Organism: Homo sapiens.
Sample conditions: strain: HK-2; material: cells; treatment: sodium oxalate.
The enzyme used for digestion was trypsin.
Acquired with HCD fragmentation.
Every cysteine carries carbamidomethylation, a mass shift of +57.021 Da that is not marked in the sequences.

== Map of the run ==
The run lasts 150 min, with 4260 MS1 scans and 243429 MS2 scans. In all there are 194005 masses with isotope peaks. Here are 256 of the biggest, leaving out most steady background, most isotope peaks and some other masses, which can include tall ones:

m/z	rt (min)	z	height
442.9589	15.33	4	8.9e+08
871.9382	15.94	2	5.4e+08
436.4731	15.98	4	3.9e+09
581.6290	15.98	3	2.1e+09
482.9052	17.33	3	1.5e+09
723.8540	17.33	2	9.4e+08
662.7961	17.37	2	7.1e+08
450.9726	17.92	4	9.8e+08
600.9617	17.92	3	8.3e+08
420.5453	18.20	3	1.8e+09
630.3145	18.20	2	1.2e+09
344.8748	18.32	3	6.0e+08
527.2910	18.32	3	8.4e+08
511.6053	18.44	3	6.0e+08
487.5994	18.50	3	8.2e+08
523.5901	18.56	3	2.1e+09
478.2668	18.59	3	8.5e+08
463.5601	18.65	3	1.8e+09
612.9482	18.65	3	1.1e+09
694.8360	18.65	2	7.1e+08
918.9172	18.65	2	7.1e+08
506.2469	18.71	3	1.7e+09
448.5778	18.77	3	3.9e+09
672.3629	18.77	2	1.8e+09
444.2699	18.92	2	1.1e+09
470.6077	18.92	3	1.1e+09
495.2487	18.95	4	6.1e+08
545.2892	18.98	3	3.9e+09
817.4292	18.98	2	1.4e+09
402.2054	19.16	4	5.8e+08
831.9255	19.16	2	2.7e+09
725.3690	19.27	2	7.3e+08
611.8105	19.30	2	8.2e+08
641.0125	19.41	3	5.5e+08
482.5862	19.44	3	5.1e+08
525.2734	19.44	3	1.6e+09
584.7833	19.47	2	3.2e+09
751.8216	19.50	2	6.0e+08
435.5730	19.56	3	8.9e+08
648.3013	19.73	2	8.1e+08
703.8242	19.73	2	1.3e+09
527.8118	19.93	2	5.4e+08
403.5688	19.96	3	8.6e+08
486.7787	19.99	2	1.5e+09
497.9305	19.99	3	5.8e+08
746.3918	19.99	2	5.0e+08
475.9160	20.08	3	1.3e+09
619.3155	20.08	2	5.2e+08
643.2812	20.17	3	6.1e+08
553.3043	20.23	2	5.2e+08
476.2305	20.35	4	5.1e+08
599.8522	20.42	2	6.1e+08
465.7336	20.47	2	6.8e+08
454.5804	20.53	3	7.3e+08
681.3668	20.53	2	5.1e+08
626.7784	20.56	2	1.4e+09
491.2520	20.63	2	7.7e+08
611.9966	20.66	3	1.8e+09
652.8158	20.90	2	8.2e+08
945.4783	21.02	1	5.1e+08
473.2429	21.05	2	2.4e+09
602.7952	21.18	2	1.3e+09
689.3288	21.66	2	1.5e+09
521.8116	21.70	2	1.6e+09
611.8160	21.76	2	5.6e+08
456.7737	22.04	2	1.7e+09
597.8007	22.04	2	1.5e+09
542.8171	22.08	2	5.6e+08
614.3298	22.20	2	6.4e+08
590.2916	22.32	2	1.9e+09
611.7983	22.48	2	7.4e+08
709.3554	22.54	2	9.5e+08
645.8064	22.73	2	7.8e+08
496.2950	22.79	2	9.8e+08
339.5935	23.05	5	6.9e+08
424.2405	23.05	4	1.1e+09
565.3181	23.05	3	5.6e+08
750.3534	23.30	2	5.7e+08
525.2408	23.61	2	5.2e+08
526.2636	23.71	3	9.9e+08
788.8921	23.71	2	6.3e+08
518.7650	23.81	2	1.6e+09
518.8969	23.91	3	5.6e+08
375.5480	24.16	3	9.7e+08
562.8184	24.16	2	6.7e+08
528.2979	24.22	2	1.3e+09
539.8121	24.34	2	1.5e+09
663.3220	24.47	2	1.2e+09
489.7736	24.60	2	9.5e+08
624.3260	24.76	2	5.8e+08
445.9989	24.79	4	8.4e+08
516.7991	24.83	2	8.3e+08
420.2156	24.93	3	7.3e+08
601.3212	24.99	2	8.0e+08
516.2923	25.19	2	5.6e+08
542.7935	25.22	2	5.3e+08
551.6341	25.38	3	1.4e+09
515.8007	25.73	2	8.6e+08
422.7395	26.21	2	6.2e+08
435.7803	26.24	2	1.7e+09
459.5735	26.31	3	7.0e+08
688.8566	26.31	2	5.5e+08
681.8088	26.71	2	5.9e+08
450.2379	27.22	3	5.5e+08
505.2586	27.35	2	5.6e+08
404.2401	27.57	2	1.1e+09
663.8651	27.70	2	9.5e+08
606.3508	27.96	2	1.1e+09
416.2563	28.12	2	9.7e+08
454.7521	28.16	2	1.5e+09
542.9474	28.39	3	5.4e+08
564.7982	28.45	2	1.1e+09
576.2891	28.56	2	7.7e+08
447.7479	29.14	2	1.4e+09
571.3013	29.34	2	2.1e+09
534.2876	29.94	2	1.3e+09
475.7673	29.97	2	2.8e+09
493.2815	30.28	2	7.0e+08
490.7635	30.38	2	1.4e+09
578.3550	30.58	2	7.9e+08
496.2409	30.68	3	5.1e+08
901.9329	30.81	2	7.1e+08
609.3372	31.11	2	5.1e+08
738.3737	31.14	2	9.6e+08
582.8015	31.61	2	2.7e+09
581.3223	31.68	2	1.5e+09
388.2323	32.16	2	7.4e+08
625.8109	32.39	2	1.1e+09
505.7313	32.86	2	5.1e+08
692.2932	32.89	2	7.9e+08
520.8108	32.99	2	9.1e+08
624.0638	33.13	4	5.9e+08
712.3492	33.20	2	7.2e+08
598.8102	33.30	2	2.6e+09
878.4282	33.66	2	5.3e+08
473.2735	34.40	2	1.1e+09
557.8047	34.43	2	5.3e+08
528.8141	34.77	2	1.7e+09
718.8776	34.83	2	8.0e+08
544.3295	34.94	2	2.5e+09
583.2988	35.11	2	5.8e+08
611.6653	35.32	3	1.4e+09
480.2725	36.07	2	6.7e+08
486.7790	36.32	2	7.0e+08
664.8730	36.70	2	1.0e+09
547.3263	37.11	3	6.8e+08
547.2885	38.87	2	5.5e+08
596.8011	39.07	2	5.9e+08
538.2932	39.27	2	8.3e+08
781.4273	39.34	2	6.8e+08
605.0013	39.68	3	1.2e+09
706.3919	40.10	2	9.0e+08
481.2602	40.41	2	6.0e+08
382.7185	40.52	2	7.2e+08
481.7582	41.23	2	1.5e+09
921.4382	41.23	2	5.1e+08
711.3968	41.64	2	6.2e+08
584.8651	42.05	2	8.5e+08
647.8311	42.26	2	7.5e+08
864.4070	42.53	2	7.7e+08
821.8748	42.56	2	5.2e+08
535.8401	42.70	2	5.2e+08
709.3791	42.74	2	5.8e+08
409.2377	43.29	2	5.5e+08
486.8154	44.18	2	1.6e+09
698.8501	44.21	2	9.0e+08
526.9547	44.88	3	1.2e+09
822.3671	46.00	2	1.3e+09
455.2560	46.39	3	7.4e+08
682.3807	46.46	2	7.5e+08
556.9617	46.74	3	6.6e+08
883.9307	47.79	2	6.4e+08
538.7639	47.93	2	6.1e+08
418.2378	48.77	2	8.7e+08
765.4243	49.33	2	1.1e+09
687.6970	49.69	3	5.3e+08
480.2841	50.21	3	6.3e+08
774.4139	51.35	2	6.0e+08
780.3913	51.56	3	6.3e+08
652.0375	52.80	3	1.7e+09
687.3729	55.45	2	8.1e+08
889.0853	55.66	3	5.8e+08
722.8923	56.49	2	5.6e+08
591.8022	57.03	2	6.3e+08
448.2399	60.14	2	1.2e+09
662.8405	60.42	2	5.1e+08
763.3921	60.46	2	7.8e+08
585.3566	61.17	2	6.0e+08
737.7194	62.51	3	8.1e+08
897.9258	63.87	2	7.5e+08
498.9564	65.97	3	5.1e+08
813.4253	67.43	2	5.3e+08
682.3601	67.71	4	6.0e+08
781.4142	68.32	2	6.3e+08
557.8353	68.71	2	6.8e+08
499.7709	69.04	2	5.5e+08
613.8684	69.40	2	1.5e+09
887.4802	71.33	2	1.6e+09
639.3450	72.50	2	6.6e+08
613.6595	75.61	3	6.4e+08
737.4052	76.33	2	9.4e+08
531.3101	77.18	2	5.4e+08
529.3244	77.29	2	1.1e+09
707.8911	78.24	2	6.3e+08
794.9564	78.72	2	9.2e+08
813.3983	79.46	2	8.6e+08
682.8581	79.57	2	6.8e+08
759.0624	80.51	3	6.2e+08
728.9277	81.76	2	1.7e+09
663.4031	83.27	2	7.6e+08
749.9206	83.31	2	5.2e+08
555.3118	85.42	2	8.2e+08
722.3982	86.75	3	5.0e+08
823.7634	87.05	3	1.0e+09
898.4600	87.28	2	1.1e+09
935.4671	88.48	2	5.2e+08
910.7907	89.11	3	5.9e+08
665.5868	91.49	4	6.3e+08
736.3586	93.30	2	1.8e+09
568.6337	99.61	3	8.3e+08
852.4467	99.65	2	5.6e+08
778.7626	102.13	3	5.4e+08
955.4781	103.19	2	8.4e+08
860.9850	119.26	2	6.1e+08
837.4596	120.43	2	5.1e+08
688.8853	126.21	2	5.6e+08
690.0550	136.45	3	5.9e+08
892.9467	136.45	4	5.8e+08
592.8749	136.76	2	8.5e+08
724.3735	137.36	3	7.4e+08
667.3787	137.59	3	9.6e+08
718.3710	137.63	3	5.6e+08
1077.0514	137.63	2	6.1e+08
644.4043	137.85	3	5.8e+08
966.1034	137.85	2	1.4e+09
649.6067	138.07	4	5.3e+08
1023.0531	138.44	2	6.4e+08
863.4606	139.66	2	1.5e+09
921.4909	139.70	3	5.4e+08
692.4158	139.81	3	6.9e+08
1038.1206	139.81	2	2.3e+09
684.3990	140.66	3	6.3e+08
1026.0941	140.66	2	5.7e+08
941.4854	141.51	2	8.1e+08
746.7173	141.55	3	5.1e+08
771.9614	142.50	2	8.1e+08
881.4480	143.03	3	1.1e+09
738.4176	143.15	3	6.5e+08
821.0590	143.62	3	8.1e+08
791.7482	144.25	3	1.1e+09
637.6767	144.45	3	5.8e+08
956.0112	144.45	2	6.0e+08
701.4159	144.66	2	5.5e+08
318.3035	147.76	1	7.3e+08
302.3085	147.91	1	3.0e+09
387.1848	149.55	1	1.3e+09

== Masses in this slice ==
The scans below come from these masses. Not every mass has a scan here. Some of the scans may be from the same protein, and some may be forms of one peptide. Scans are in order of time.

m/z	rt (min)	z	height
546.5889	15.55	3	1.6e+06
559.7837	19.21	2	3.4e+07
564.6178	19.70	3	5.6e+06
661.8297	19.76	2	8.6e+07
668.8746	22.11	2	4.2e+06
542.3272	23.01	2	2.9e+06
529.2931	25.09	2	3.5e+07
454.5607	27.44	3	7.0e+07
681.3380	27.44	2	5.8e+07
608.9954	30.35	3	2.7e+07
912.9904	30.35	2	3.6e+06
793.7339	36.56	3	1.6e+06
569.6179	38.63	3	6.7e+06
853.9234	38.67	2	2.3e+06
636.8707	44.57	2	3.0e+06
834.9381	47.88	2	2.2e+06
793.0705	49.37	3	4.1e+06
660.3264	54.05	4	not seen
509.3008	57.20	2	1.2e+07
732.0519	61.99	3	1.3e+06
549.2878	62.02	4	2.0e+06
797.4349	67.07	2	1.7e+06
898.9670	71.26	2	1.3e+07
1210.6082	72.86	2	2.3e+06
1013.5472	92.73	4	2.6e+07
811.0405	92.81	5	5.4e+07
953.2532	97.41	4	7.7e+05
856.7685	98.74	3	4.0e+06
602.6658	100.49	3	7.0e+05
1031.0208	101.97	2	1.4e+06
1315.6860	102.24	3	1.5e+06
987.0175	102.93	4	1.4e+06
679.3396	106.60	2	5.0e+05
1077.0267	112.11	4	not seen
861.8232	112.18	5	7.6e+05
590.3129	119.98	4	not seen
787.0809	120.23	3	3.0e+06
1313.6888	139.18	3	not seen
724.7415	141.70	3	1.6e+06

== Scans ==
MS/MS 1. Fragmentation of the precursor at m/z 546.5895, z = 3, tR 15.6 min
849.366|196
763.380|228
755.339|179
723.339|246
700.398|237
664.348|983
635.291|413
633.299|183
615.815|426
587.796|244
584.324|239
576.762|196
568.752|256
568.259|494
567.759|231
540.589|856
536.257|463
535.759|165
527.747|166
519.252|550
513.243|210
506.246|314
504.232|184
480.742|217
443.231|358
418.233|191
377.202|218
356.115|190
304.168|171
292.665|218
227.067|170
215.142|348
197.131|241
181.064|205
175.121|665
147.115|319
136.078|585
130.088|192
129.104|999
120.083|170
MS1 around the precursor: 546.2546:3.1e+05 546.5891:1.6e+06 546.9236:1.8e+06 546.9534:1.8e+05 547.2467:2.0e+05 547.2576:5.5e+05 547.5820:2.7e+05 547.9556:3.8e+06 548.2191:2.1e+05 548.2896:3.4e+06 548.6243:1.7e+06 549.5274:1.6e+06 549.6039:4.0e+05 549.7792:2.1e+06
Candidate: QDEIQNM(+15.99)KEEMAR (0.99)
Protein: Vimentin (VIM, P08670)
Fragment annotation: y1 = 175.121, y3 = 377.202, y4 = 506.246, y5 = 635.291, y6 = 763.380, y9²⁺ = 576.762, y10²⁺ = 633.299, y12²⁺ = 755.339, y8-NH3²⁺ = 504.232, y9-H2O²⁺ = 567.759, y9-NH3²⁺ = 568.259, b2-NH3 = 227.067, b3-NH3 = 356.115, parent-H2O³⁺ = 540.589

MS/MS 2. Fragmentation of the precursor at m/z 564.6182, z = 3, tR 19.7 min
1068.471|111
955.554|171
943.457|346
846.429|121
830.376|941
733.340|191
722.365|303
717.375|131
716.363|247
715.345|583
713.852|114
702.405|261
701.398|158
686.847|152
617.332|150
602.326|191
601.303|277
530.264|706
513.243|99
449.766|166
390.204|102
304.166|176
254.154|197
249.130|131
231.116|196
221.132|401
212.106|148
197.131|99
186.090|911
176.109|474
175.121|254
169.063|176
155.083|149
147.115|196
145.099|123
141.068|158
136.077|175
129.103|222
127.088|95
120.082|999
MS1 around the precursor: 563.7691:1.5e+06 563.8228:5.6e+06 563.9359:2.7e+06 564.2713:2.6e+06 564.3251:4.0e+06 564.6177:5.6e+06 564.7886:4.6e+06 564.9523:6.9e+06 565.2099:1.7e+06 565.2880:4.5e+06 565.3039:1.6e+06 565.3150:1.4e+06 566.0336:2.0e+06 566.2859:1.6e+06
Candidate: FTAGSNFNHVVQNEK (0.90)
Protein: Protein-S-isoprenylcysteine O-methyltransferase (ICMT, O60725)
Fragment annotation: y1 = 147.115, y3 = 390.204, y5 = 617.332, y12²⁺ = 686.847, y13²⁺ = 722.365, b2 = 249.130, y1-H2O = 129.103, y13-NH3²⁺ = 713.852, b2-H2O = 231.116, a2 = 221.132, parent²⁺ = 846.429, imm F = 120.082

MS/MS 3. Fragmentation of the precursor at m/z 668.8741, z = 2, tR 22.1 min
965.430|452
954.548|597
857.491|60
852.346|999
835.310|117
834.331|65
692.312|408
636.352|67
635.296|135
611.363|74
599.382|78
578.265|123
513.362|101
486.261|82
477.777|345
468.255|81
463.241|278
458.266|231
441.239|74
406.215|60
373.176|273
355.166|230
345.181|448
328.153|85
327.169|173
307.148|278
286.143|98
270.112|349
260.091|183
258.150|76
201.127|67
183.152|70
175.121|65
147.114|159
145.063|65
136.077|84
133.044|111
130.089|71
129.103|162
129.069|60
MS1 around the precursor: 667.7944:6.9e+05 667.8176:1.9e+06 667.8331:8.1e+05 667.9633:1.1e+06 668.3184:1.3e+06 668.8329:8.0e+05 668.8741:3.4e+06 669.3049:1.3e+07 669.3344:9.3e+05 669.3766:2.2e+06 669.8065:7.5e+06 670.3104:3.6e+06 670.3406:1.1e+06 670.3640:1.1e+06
Candidate: DGPLPTGADKPLR (0.90)
Protein: Far upstream element-binding protein 3 (FUBP3, Q96I24)
Fragment annotation: y1 = 175.121, y4 = 513.362, y8 = 857.491, y9 = 954.548, y9²⁺ = 477.777, y12²⁺ = 611.363, b3 = 270.112, a2 = 145.063, internal PTGA = 327.169

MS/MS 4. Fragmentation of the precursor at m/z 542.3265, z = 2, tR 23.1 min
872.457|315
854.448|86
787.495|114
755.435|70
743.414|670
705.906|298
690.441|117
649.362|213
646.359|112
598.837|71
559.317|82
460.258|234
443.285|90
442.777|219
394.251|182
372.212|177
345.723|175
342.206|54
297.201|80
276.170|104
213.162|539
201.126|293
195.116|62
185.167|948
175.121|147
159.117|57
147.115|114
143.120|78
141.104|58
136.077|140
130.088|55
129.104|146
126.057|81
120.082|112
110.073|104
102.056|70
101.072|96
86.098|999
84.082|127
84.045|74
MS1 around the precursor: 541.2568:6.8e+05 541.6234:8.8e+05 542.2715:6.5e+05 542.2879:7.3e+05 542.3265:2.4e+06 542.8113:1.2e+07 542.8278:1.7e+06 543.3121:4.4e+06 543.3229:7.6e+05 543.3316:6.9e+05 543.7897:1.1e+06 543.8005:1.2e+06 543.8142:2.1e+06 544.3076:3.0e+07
Candidate: no confident match

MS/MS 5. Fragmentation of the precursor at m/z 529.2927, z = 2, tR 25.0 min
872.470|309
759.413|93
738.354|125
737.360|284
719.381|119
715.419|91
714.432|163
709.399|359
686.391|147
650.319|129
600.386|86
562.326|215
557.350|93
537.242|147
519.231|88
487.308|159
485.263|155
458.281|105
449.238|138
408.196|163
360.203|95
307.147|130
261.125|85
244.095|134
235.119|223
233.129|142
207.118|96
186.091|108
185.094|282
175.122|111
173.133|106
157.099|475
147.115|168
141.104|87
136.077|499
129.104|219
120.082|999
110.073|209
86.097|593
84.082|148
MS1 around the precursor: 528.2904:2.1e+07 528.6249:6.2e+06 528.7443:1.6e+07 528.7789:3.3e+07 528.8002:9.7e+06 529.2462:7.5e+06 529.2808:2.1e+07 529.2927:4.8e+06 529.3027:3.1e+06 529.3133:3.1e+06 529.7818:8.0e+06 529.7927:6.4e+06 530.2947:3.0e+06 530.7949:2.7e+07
Candidate: GGGSIEVSVPR (0.70); else something else (0.30)
Protein: Far upstream element-binding protein 3 (FUBP3, Q96I24), if the peptide is right
Fragment annotation: y1 = 175.122, y4 = 458.281, y5 = 557.350, y6 = 686.391, imm L/I = 86.097

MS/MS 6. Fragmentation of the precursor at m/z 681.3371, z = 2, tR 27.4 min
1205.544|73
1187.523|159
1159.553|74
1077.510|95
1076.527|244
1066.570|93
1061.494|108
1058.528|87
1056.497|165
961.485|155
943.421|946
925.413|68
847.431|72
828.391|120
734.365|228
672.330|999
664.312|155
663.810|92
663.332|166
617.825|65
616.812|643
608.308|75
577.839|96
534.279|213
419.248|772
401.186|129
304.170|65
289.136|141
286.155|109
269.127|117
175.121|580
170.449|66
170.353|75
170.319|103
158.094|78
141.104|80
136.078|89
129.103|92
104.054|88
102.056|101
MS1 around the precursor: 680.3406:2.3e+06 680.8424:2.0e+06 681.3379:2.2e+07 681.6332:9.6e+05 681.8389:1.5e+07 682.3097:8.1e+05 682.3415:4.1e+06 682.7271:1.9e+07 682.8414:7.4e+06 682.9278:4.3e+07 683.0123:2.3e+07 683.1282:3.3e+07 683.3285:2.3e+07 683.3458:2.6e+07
Candidate: ERDNLAEDIMR (0.99)
Protein: Vimentin (VIM, P08670)
Fragment annotation: y1 = 175.121, y3 = 419.248, y4 = 534.279, y6 = 734.365, y7 = 847.431, y8 = 961.485, y9 = 1076.527, y10²⁺ = 616.812, b2 = 286.155, b3 = 401.186, b7 = 828.391, b8 = 943.421, b9 = 1056.497, y1-NH3 = 158.094, y2-NH3 = 289.136, y10-NH3²⁺ = 608.308, b2-NH3 = 269.127, b8-H2O = 925.413, a1 = 102.056, parent-H2O²⁺ = 672.330, imm M = 104.054

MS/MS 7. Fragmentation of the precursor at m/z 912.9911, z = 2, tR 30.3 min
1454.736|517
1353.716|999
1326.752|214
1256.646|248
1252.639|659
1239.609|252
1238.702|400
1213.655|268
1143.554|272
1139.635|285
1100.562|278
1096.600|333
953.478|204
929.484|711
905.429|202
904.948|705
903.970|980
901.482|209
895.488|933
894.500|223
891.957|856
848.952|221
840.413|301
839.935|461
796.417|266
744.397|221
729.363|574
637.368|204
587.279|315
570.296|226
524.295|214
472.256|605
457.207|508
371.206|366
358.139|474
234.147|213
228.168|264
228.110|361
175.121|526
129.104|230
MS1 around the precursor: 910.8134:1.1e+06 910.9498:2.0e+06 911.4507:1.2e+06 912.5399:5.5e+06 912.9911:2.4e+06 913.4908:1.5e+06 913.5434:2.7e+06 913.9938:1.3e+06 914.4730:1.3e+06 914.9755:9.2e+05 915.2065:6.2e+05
Candidate: RETNLDSLPLVDTHSK (0.99)
Protein: Vimentin (VIM, P08670)
Fragment annotation: y2 = 234.147, y3 = 371.206, y4 = 472.256, y5 = 587.279, y10 = 1096.600, b6 = 729.363, b8 = 929.484, b10 = 1139.635, b11 = 1238.702, b12 = 1353.716, b13 = 1454.736, b14²⁺ = 796.417, b15²⁺ = 839.935, y1-H2O = 129.104, a8 = 901.482, parent-H2O²⁺ = 903.970

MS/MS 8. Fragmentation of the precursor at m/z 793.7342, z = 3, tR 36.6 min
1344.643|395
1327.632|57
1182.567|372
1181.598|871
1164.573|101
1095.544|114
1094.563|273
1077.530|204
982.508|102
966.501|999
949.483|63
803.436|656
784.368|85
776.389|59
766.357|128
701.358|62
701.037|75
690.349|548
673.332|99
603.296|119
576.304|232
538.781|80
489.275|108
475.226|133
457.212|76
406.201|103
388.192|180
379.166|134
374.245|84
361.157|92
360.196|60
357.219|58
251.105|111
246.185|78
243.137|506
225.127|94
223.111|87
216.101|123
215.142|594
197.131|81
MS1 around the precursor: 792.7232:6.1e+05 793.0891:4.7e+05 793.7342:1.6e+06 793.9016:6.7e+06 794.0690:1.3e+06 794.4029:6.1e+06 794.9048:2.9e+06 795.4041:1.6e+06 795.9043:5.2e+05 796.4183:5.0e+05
Candidate: DYHMERPLLNQEHLEELGR (0.60); else something else (0.40)
Protein: Solute carrier family 26 member 6 (SLC26A6, Q9BXS9), if the peptide is right
Fragment annotation: y8 = 982.508, a2 = 251.105

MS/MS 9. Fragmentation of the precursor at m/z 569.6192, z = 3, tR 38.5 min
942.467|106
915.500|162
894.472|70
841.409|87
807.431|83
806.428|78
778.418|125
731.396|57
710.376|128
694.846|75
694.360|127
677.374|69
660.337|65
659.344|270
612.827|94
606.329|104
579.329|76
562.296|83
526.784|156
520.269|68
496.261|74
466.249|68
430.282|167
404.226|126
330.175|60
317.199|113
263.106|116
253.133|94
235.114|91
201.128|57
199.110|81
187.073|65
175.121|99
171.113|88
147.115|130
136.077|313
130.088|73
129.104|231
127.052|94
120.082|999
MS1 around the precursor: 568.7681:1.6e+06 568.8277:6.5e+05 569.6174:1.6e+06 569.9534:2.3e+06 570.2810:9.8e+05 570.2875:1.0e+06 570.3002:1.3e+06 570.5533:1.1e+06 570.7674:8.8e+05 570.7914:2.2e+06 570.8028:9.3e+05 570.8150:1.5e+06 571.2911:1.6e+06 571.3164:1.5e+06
Candidate: GDFYTAHGEDALLAAR (0.99)
Protein: DNA mismatch repair protein Msh2 (MSH2, P43246)
Fragment annotation: y1 = 175.121, y3 = 317.199, y4 = 430.282, y9 = 915.500, y10²⁺ = 526.784, y12²⁺ = 612.827, y13²⁺ = 694.360, internal GE = 187.073, internal DF = 263.106, imm F = 120.082, imm Y = 136.077

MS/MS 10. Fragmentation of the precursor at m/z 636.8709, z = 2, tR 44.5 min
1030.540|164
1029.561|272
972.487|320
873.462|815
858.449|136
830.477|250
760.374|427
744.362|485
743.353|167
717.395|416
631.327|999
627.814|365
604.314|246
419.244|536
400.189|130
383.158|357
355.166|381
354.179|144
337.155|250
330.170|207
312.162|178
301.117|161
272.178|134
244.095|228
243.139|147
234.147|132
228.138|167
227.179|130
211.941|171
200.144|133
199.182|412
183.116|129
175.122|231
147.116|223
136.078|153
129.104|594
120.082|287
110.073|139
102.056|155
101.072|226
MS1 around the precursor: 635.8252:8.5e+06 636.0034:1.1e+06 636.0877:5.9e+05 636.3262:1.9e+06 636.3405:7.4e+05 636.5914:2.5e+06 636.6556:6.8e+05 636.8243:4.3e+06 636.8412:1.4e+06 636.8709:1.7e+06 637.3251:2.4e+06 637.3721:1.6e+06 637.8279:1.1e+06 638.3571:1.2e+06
Candidate: ISELILTAQER (0.90)
Protein: Far upstream element-binding protein 3 (FUBP3, Q96I24)
Fragment annotation: y1 = 175.122, y5 = 604.314, y6 = 717.395, y7 = 830.477, b3 = 330.170, b2-H2O = 183.116, b3-H2O = 312.162, imm Q = 101.072, imm E = 102.056

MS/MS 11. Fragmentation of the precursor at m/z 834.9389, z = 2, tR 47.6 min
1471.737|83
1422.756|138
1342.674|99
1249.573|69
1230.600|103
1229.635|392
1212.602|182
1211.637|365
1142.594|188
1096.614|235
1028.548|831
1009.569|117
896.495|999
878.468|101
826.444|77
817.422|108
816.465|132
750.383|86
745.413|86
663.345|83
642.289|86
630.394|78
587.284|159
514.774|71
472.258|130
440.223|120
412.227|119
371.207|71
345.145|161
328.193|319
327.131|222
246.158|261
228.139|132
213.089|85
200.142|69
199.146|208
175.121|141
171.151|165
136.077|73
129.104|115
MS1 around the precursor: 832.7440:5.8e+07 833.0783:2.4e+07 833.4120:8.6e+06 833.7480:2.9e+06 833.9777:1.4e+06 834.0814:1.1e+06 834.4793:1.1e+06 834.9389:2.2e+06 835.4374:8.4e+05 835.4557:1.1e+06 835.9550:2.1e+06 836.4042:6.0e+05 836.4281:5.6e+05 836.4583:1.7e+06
Relative to scan 7, the neutral mass is about 156.10 Da lighter. The peaks in common include that scan's y3, y4, y5 and y10.
Candidate: ETNLDSLPLVDTHSK (0.99)
Protein: Vimentin (VIM, P08670)
Fragment annotation: y3 = 371.207, y4 = 472.258, y5 = 587.284, y8 = 896.495, y9 = 1009.569, y10 = 1096.614, y11 = 1211.637, b3 = 345.145, y1-H2O = 129.104, b2-H2O = 213.089, b3-H2O = 327.131, b4-H2O = 440.223, b6-H2O = 642.289, internal LVD = 328.193

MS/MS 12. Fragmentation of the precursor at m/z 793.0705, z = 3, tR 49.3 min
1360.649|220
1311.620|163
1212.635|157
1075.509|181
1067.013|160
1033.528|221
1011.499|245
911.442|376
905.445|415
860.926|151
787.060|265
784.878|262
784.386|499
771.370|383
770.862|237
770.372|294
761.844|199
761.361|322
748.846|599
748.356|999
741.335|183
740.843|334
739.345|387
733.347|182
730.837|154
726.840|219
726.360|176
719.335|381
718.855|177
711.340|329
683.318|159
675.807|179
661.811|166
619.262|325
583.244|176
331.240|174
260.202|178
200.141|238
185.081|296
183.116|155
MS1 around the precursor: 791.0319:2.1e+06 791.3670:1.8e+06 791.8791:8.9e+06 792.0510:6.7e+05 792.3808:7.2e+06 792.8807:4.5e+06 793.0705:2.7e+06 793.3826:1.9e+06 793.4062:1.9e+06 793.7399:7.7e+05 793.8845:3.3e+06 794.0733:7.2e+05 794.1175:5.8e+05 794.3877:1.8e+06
Candidate: QVQSLTCEVDALKGTNESLER (0.90)
Protein: Vimentin (VIM, P08670)
Fragment annotation: y8 = 905.445, y9 = 1033.528, y15²⁺ = 860.926, y16²⁺ = 911.442, y18²⁺ = 1011.499, y19²⁺ = 1075.509, y19-NH3²⁺ = 1067.013, a2 = 200.141, parent-H2O³⁺ = 787.060

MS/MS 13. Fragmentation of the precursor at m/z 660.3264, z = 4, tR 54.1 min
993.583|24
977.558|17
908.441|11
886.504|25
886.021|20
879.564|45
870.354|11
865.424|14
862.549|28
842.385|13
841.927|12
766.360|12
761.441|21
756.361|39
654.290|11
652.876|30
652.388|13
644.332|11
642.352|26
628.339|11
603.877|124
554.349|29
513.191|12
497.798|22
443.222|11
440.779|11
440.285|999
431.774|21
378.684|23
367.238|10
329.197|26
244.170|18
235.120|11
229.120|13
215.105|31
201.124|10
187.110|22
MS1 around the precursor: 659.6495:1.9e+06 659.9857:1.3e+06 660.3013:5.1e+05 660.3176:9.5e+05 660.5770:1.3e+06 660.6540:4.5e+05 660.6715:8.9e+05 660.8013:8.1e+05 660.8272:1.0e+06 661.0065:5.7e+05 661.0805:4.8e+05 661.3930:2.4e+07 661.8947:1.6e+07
Candidate: CLPCHREPLATSQAQASSVEPGSR (0.60); else something else (0.40)
Protein: Melanocortin-2 receptor accessory protein (MRAP, Q8TCY5), if the peptide is right
Fragment annotation: y6 = 644.332, b4-H2O = 513.191

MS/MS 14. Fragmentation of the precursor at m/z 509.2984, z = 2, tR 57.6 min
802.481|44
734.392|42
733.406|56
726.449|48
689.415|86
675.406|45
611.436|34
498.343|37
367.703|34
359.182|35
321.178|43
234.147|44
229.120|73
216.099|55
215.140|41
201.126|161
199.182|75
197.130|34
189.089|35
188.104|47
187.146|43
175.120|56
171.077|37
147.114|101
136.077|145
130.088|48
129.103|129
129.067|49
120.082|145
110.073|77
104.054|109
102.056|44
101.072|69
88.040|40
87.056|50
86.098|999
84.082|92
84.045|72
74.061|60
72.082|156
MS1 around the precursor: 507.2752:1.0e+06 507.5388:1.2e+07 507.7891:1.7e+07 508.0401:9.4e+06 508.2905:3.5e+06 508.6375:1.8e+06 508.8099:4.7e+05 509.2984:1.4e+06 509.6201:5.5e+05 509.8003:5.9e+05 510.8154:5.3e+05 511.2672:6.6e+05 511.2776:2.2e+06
Candidate: not identified

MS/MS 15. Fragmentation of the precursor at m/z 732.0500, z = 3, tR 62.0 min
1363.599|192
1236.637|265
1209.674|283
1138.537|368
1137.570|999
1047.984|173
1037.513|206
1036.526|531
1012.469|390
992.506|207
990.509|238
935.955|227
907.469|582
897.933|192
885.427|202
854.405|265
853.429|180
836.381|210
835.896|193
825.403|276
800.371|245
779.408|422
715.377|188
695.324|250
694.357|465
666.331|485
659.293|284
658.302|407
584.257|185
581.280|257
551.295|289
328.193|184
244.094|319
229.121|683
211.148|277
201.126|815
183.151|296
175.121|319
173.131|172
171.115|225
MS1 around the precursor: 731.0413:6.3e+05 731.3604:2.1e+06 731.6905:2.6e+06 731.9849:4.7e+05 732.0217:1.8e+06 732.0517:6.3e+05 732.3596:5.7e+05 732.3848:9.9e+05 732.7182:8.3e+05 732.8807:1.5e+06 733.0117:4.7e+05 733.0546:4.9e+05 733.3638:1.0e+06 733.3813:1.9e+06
Candidate: LPITVAHVDGQTHMLFGSDR (0.90)
Protein: Glutathione S-transferase kappa 1 (GSTK1, Q9Y2Q3)
Fragment annotation: y1 = 175.121, y5 = 581.280, y6 = 694.357, y7 = 825.403, y12 = 1363.599, y14²⁺ = 800.371, y15²⁺ = 835.896, y16²⁺ = 885.427, y17²⁺ = 935.955, y18²⁺ = 992.506, b2 = 211.148, a2 = 183.151

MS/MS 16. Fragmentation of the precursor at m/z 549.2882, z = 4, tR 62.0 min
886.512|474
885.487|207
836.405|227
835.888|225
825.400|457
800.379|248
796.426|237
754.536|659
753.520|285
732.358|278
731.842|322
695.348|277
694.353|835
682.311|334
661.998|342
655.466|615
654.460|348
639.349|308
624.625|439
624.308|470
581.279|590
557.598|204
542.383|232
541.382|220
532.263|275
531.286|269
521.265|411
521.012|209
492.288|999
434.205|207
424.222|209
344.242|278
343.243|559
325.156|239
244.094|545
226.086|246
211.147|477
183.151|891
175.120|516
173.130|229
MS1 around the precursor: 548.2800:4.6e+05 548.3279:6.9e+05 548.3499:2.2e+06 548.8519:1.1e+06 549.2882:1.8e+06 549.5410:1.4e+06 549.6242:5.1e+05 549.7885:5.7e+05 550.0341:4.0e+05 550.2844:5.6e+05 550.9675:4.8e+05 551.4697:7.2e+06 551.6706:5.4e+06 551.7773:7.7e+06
Same neutral mass as scan 15, in a different charge state and at about the same time. Shared peaks include that scan's b2, y1, y5, y6, y7, y14²⁺ and y15²⁺.
Candidate: LPITVAHVDGQTHMLFGSDR (0.99)
Protein: Glutathione S-transferase kappa 1 (GSTK1, Q9Y2Q3)
Fragment annotation: y1 = 175.120, y4 = 434.205, y5 = 581.279, y6 = 694.353, y7 = 825.400, y9²⁺ = 532.263, y12²⁺ = 682.311, y13²⁺ = 731.842, y14²⁺ = 800.379, y15²⁺ = 835.888, y15³⁺ = 557.598, y17³⁺ = 624.308, y18³⁺ = 661.998, y19⁴⁺ = 521.012, b2 = 211.147, a2 = 183.151, y19⁴⁺ 13C = 521.265

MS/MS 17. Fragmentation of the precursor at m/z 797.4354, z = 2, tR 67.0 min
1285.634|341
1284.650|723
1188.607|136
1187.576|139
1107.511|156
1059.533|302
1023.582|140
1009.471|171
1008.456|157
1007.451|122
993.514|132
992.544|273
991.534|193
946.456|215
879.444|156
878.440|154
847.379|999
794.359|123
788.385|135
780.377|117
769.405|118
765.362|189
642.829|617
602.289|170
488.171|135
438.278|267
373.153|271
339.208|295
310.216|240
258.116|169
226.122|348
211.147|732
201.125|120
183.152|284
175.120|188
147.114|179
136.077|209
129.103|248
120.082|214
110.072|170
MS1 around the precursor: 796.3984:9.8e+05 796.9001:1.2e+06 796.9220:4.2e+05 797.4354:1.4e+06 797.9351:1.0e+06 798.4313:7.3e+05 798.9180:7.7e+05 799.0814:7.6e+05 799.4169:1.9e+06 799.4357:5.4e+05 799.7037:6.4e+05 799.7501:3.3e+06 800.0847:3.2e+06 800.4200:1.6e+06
Candidate: LPVPQLVPETEDEK (0.90)
Protein: Cytosolic acyl coenzyme A thioester hydrolase (ACOT7, O00154)
Fragment annotation: y1 = 147.114, y7 = 847.379, y8 = 946.456, y9 = 1059.533, y11 = 1284.650, y11²⁺ = 642.829, b2 = 211.147, b3 = 310.216, y1-H2O = 129.103, a2 = 183.152, internal PQ = 226.122, internal PQL = 339.208, internal VPQL = 438.278

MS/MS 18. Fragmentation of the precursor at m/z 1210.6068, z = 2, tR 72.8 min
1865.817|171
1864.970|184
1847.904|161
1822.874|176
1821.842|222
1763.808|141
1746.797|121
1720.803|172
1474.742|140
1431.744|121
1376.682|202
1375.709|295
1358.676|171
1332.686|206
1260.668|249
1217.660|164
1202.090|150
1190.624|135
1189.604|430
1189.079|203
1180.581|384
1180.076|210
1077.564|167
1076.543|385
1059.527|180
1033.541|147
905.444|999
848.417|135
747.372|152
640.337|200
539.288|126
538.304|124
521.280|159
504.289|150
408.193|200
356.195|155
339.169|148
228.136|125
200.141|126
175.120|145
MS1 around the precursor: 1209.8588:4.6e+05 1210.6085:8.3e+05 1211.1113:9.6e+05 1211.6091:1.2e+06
Candidate: unidentified

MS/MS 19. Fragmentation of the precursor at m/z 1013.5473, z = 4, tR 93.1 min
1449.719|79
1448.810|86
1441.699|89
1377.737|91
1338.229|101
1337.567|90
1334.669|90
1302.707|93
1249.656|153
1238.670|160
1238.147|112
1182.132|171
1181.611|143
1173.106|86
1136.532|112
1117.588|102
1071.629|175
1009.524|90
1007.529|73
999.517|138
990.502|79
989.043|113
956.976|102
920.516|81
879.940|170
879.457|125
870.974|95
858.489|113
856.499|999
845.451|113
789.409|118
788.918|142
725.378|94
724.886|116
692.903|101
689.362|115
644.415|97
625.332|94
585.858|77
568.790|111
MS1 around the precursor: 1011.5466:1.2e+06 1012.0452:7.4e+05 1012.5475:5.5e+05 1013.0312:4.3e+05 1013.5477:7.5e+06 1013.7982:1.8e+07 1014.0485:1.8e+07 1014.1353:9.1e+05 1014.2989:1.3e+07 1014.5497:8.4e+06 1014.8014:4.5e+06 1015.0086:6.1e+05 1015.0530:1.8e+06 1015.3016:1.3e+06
Candidate: KLHEEEIQELQAQIQEQHVQIDVDVSKPDLTAALR (0.90)
Protein: Vimentin (VIM, P08670)
Fragment annotation: y6 = 644.415, y8 = 856.499, y10 = 1071.629, y11²⁺ = 585.858, y13²⁺ = 692.903, y16²⁺ = 870.974, y17²⁺ = 920.516, y18²⁺ = 989.043, y20²⁺ = 1117.588, y21²⁺ = 1181.611, y22²⁺ = 1238.147, b7 = 879.457, b8 = 1007.529, b9²⁺ = 568.790, b10 = 1249.656, b10²⁺ = 625.332, b11 = 1377.737, b11²⁺ = 689.362, b12²⁺ = 724.886, b13²⁺ = 788.918, b14²⁺ = 845.451, y21-NH3²⁺ = 1173.106, b8-NH3 = 990.502

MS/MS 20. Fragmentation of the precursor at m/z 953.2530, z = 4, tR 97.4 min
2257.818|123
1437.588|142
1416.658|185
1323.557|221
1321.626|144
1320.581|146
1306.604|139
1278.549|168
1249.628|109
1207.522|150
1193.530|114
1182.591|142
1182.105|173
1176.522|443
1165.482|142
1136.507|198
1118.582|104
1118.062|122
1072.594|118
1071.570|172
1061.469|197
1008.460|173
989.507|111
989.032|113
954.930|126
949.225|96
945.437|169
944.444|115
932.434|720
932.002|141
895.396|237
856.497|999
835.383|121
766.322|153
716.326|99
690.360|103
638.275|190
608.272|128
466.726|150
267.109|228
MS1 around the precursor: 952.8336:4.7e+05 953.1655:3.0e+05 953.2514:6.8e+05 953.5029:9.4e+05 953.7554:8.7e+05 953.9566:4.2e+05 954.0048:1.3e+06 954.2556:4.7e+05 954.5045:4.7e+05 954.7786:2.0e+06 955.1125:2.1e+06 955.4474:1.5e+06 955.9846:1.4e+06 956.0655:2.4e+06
Relative to scan 19, this peptide measures about 241.18 Da lighter. Recurring here: that scan's y8 and y18²⁺. Moved by the same mass: that scan's b7 to 638.275 (b5 here), b10 to 1008.460 (b8 here).
Candidate: HEEEIQELQAQIQEQHVQIDVDVSKPDLTAALR (0.90)
Protein: Vimentin (VIM, P08670)
Fragment annotation: y8 = 856.497, y18²⁺ = 989.032, b2 = 267.109, b5 = 638.275, b6 = 766.322, b7 = 895.396, b8 = 1008.460, b9 = 1136.507

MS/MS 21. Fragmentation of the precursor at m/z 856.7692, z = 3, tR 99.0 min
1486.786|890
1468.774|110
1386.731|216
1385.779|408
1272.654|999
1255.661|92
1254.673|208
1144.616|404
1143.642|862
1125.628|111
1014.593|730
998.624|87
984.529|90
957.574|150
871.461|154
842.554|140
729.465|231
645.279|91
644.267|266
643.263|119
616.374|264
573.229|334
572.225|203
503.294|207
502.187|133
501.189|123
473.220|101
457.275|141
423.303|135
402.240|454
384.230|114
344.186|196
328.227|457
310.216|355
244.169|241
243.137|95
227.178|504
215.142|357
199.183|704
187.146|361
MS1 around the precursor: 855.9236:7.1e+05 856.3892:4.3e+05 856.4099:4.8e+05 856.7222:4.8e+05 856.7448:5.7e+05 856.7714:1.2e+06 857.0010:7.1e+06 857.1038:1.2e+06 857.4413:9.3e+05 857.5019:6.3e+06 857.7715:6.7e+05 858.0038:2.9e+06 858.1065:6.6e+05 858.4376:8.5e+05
Candidate: N(+0.98)GPGFHNDIDSNSTIQEILIPASK (0.20); else NGPGFHNDIDSN(+0.98)STIQEILIPASK (0.10); else NGPGFHN(+0.98)DIDSNSTIQEILIPASK (0.05); else something else (0.65)
The fragments leave the site open.
Protein: Far upstream element-binding protein 3 (FUBP3, Q96I24), if the peptide is right
Fragment annotation for the first candidate: y4 = 402.240, y4-H2O = 384.230

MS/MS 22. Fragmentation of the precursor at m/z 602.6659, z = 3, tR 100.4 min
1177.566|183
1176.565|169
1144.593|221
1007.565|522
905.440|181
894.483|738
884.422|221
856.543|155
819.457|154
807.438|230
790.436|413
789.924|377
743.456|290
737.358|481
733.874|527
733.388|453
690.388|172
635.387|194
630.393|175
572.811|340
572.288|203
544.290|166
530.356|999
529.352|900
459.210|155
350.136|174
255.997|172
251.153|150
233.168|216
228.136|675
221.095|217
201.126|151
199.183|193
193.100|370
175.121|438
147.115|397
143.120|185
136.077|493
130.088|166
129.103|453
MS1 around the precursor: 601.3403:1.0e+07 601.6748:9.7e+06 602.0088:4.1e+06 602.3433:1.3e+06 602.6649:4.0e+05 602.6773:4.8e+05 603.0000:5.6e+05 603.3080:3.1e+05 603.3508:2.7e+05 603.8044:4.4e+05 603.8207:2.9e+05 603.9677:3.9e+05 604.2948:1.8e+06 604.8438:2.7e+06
Candidate: GGLLSAYHLSGDSLFLR (0.99)
Protein: Endoplasmic reticulum mannosyl-oligosaccharide 1,2-alpha-mannosidase (MAN1B1, Q9UKM7)
Fragment annotation: y1 = 175.121, y5 = 635.387, y7 = 807.438, y8 = 894.483, y9 = 1007.565, y10 = 1144.593, y10²⁺ = 572.811, y13²⁺ = 733.388, y14²⁺ = 789.924, b3 = 228.136, imm Y = 136.077

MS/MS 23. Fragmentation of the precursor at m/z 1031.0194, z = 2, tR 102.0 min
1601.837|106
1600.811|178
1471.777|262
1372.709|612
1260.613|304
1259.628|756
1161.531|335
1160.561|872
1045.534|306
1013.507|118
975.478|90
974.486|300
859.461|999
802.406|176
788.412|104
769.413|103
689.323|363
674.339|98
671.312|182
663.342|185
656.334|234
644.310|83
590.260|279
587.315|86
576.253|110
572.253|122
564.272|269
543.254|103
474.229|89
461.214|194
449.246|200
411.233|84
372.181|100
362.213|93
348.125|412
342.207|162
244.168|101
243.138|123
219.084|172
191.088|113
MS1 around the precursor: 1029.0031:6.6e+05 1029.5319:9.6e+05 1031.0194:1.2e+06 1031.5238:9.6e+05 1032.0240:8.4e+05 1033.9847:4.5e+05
Candidate: SMEIEVLVDADPVVDSSQK (0.99)
Protein: Cytosolic acyl coenzyme A thioester hydrolase (ACOT7, O00154)
Fragment annotation: y3 = 362.213, y4 = 449.246, y5 = 564.272, y6 = 663.342, y8 = 859.461, y9 = 974.486, y10 = 1045.534, y11 = 1160.561, y12 = 1259.628, y13 = 1372.709, y14 = 1471.777, y15 = 1600.811, b2 = 219.084, b3 = 348.125, b4 = 461.214, b5 = 590.260, b6 = 689.323, b7 = 802.406, b5-H2O = 572.253, b6-H2O = 671.312, a2 = 191.088, internal EI = 243.138, internal IEV = 342.207, internal EIE = 372.181

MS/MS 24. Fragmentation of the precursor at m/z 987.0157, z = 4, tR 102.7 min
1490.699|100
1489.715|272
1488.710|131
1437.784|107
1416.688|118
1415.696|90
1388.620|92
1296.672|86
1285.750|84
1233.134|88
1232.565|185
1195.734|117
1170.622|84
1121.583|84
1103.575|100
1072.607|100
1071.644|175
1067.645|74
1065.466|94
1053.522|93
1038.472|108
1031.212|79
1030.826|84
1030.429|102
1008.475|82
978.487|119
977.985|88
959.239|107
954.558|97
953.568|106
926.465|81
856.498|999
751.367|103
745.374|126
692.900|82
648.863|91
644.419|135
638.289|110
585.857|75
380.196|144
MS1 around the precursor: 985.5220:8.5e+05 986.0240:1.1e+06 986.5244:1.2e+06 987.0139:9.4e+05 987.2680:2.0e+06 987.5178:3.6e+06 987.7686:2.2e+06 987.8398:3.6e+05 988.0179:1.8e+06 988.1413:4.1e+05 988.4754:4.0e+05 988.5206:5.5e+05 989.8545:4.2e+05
Candidate: LHEEEIQELQAQIQEQHVQIDVDVSKPDLTAALR with a sodium ion in place of a proton (+21.982 Da) (unlocalised) (0.40); else something else (0.60)
Protein: Vimentin (VIM, P08670), if the peptide is right
Fragment annotation: y6 = 644.419, y8 = 856.498, y10 = 1071.644, y11²⁺ = 585.857, y13²⁺ = 692.900, b3 = 380.196, b5 = 638.289, b6 = 751.367, b8 = 1030.429, b17²⁺ = 1053.522

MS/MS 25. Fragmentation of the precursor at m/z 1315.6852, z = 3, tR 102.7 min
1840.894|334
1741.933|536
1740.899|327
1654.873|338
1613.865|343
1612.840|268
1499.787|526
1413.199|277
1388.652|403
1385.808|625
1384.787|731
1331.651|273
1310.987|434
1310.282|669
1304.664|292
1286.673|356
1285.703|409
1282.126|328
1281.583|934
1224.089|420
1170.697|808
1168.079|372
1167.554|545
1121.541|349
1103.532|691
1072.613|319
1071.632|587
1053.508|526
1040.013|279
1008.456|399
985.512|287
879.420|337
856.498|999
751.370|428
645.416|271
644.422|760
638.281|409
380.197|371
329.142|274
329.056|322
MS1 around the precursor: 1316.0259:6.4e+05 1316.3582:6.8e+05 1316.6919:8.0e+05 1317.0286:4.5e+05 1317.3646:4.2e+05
Candidate: LHEEEIQELQAQIQEQHVQIDVDVSKPDLTAALR with a sodium ion in place of a proton (+21.982 Da) (unlocalised) (0.40); else something else (0.60)
Protein: Vimentin (VIM, P08670), if the peptide is right
Fragment annotation: y6 = 644.422, y8 = 856.498, y10 = 1071.632, y11 = 1170.697, y12 = 1285.703, y13 = 1384.787, y14 = 1499.787, b3 = 380.197, b5 = 638.281, b6 = 751.370, b7 = 879.420, b8 = 1008.456, b9 = 1121.541, b15 = 1840.894, b17²⁺ = 1053.508, y23-NH3²⁺ = 1304.664, b9-H2O = 1103.532

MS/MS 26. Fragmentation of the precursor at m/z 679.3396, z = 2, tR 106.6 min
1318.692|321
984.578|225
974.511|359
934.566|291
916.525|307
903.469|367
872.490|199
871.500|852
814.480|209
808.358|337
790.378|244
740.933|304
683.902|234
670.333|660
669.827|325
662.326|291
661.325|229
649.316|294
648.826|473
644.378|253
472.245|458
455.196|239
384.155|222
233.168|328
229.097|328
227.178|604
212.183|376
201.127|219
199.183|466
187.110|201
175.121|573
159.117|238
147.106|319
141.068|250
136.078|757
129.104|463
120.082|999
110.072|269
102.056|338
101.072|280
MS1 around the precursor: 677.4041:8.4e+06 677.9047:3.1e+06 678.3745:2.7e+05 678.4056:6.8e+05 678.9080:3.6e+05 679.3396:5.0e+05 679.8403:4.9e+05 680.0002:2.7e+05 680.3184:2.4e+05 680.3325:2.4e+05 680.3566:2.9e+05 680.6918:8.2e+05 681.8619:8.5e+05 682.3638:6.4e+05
Candidate: (+43.01)-PDQALQQMLDR (0.80); else something else (0.20)
Protein: E3 ubiquitin-protein ligase MARCHF5 (MARCHF5, Q9NX47), if the peptide is right
Fragment annotation: y1 = 175.121, y5 = 662.326, y6 = 790.378, y7 = 903.469, y8 = 974.511, b1 = 141.068, b3 = 384.155, b4 = 455.196, parent-H2O²⁺ = 670.333, imm Q = 101.072

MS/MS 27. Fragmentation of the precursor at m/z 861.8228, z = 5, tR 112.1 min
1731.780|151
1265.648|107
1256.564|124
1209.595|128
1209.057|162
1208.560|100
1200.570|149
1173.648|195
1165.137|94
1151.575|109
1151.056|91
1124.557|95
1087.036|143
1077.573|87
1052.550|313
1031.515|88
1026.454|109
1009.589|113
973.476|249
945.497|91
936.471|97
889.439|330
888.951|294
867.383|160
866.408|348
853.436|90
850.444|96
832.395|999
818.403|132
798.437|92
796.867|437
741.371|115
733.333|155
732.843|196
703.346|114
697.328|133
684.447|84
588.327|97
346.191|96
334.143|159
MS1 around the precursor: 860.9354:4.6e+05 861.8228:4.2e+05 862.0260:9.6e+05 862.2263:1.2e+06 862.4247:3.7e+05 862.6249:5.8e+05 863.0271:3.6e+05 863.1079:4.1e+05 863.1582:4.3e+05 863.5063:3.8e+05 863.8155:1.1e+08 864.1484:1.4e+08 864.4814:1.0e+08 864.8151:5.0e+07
Candidate: AAAHAFESNDHELAQAIIDGANITLPHGALTECYDELGNR (0.60); else something else (0.40)
Protein: Ubiquitin domain-containing protein 2 (UBTD2, Q8WUN7), if the peptide is right
Fragment annotation: y3 = 346.191, y5 = 588.327, y6 = 703.346, y7 = 866.408, y8 = 1026.454, y15 = 1731.780, y17²⁺ = 973.476, y19²⁺ = 1087.036, y21²⁺ = 1151.056, y22²⁺ = 1208.560, b13²⁺ = 697.328, b14²⁺ = 732.843, b15²⁺ = 796.867, b16²⁺ = 832.395, b20²⁺ = 1031.515, b18-H2O²⁺ = 936.471, y22²⁺ 13C = 1209.057

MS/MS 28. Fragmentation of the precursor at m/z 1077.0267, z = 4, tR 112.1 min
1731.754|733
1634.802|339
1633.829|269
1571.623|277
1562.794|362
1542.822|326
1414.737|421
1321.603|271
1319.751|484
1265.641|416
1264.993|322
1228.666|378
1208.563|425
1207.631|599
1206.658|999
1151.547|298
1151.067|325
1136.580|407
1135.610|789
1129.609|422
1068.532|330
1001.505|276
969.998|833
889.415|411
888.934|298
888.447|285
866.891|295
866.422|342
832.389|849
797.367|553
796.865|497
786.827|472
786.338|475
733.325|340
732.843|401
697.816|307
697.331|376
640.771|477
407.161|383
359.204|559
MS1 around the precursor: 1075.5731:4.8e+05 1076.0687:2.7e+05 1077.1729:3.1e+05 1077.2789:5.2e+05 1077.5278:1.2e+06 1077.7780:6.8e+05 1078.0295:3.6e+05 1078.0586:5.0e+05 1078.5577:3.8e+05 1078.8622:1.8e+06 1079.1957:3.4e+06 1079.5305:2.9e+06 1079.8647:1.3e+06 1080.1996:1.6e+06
Candidate: AAAHAFESNDHELAQAIIDGANITLPHGALTECYDELGNR (0.60); else something else (0.40)
Protein: Ubiquitin domain-containing protein 2 (UBTD2, Q8WUN7), if the peptide is right
Fragment annotation: y7 = 866.422, y15 = 1731.754, y21²⁺ = 1151.067, y22²⁺ = 1208.563, b12²⁺ = 640.771, b13²⁺ = 697.331, b14²⁺ = 732.843, b15²⁺ = 796.865, b16²⁺ = 832.389, b17²⁺ = 888.934, b15²⁺ 13C = 797.367

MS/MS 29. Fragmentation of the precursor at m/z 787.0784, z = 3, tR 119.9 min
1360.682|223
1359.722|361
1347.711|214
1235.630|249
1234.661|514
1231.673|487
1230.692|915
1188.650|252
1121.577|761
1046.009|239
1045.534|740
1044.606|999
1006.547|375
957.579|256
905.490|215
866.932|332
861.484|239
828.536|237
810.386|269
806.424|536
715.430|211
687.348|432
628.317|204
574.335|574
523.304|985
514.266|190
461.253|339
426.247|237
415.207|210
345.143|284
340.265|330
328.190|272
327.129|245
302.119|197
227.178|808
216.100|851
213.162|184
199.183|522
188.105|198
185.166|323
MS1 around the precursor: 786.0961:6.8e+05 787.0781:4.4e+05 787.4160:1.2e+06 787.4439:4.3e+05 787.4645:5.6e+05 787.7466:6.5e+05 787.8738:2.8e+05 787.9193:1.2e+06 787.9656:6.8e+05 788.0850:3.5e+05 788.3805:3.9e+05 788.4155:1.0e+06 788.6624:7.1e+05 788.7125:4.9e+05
Candidate: LVDWIILQ(+0.98)CAEDIEHPPPGR (0.75); else something else (0.25)
Protein: Transgelin-3 (TAGLN3, Q9UI15), if the peptide is right
Fragment annotation: y4 = 426.247, y5 = 523.304, y14²⁺ = 810.386, y15²⁺ = 866.932, b2 = 213.162, b3 = 328.190, b4 = 514.266, a2 = 185.166

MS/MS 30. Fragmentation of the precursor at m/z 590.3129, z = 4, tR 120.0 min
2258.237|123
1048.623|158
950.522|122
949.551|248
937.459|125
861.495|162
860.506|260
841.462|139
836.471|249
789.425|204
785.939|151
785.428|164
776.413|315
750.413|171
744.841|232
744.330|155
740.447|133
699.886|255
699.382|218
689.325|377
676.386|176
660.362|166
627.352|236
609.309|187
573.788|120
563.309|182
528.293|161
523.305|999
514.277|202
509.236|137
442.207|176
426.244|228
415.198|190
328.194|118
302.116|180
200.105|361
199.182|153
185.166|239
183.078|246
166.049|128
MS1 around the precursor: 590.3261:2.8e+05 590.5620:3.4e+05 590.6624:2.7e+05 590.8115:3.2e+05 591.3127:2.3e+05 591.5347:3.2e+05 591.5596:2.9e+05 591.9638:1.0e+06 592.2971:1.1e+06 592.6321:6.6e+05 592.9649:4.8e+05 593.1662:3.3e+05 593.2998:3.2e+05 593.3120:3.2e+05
Candidate: LVDWIILQCAEDIEHPPPGR (0.90)
Protein: Transgelin-3 (TAGLN3, Q9UI15)
Fragment annotation: y4 = 426.244, y5 = 523.305, y6 = 660.362, y7 = 789.425, y10²⁺ = 573.788, y11²⁺ = 609.309, y12²⁺ = 689.325, b3 = 328.194, b4 = 514.277, b5 = 627.352, b6 = 740.447, y13-H2O²⁺ = 744.330, y13-NH3²⁺ = 744.841, a2 = 185.166

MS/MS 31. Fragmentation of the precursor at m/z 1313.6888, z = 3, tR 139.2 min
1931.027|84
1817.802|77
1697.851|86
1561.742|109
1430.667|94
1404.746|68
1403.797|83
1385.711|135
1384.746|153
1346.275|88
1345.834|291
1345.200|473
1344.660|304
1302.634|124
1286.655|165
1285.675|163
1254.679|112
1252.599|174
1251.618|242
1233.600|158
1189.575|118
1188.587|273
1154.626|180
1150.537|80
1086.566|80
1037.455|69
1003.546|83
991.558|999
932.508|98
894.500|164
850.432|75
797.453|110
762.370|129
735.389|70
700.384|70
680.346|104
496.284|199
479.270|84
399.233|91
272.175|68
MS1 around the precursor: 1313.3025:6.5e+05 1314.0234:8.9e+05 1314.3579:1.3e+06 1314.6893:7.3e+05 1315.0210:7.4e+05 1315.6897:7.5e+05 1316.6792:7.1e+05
Candidate: SGALGSSQSDFLTPPVGGAPWAVATTVVMYPPPPPPPHR (0.60); else something else (0.40)
Protein: Endoplasmic reticulum mannosyl-oligosaccharide 1,2-alpha-mannosidase (MAN1B1, Q9UKM7), if the peptide is right
Fragment annotation: y6 = 700.384, y7 = 797.453, y7²⁺ = 399.233, y8 = 894.500, y9 = 991.558, y9²⁺ = 496.284, y10 = 1154.626, y11 = 1285.675, y12 = 1384.746, b11 = 1037.455, b12 = 1150.537, b13 = 1251.618, b13-H2O = 1233.600, internal PPVGGA = 479.270

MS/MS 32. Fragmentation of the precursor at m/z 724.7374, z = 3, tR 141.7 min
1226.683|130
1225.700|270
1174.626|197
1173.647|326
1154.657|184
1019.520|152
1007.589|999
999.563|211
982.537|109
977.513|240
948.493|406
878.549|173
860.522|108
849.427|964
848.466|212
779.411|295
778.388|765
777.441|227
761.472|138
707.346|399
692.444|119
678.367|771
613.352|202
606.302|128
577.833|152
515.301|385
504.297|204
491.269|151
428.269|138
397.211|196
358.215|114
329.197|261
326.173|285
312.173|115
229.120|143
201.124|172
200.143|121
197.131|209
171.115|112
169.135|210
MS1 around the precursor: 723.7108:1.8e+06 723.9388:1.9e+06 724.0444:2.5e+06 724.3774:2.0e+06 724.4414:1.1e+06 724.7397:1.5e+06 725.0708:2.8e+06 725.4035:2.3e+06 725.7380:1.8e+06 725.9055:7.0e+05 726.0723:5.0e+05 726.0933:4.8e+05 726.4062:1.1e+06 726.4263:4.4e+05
Candidate: AVQPKETLQLESAAEVGFVR (0.60); else something else (0.40)
Protein: DNA mismatch repair protein Msh2 (MSH2, P43246), if the peptide is right
Fragment annotation: y7 = 777.441, y8 = 848.466, b2 = 171.115

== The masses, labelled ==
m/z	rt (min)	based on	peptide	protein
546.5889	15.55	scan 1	QDEIQNM(+15.99)KEEMAR	VIM
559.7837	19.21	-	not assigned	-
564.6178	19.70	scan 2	FTAGSNFNHVVQNEK	ICMT
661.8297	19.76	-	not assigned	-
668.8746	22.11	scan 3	DGPLPTGADKPLR	FUBP3
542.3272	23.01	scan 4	not assigned	-
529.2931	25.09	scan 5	GGGSIEVSVPR (uncertain)	FUBP3, if the peptide is right
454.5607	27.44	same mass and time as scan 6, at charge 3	ERDNLAEDIMR	VIM
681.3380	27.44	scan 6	ERDNLAEDIMR	VIM
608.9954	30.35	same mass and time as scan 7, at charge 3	RETNLDSLPLVDTHSK	VIM
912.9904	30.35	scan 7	RETNLDSLPLVDTHSK	VIM
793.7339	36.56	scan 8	DYHMERPLLNQEHLEELGR (uncertain)	SLC26A6, if the peptide is right
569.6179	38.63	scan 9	GDFYTAHGEDALLAAR	MSH2
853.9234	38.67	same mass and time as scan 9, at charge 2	GDFYTAHGEDALLAAR	MSH2
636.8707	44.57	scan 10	ISELILTAQER	FUBP3
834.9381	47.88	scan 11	ETNLDSLPLVDTHSK	VIM
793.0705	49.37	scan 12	QVQSLTCEVDALKGTNESLER	VIM
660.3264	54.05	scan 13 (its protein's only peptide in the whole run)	CLPCHREPLATSQAQASSVEPGSR (uncertain)	MRAP, if the peptide is right (rests on one peptide)
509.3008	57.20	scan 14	not assigned	-
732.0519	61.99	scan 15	LPITVAHVDGQTHMLFGSDR	GSTK1
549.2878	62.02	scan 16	LPITVAHVDGQTHMLFGSDR	GSTK1
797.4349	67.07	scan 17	LPVPQLVPETEDEK	ACOT7
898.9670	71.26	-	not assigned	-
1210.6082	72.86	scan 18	not assigned	-
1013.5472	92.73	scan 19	KLHEEEIQELQAQIQEQHVQIDVDVSKPDLTAALR	VIM
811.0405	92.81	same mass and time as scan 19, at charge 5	KLHEEEIQELQAQIQEQHVQIDVDVSKPDLTAALR	VIM
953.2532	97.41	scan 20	HEEEIQELQAQIQEQHVQIDVDVSKPDLTAALR	VIM
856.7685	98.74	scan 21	N(+0.98)GPGFHNDIDSNSTIQEILIPASK (only a guess)	FUBP3, if the peptide is right
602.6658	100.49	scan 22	GGLLSAYHLSGDSLFLR	MAN1B1
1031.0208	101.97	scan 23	SMEIEVLVDADPVVDSSQK	ACOT7
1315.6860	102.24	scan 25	LHEEEIQELQAQIQEQHVQIDVDVSKPDLTAALR, carrying a sodium ion in place of a proton (+21.982 Da) at an undetermined site (only a guess)	VIM, if the peptide is right
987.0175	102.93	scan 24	LHEEEIQELQAQIQEQHVQIDVDVSKPDLTAALR and a sodium ion in place of a proton (+21.982 Da), position not fixed by the fragments (only a guess)	VIM, if the peptide is right
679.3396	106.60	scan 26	(+43.01)-PDQALQQMLDR (uncertain)	MARCHF5, if the peptide is right
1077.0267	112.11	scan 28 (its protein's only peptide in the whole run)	AAAHAFESNDHELAQAIIDGANITLPHGALTECYDELGNR (uncertain)	UBTD2, if the peptide is right (rests on one peptide)
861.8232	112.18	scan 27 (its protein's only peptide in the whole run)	AAAHAFESNDHELAQAIIDGANITLPHGALTECYDELGNR (uncertain)	UBTD2, if the peptide is right (rests on one peptide)
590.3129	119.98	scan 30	LVDWIILQCAEDIEHPPPGR	TAGLN3
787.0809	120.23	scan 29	LVDWIILQ(+0.98)CAEDIEHPPPGR (uncertain)	TAGLN3, if the peptide is right
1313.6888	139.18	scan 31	SGALGSSQSDFLTPPVGGAPWAVATTVVMYPPPPPPPHR (uncertain)	MAN1B1, if the peptide is right
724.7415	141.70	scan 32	AVQPKETLQLESAAEVGFVR (uncertain)	MSH2, if the peptide is right

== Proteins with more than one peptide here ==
- Scans 1, 6, 7, 11, 12, 19 and 20: 7 peptides of Vimentin (VIM, P08670). These scans cover residues 174-184, 236-270, 322-342, 366-378 and 424-439 of its 466 residues. Scans 24 and 25 may belong here too.
- Scans 3 and 10: 2 peptides of Far upstream element-binding protein 3 (FUBP3, Q96I24). These scans cover residues 201-213 and 317-327 of its 572 residues. Scans 5 and 21 may belong here too.
- Scans 17 and 23: 2 peptides of Cytosolic acyl coenzyme A thioester hydrolase (ACOT7, O00154). These scans cover residues 303-321 and 342-355 of its 380 residues.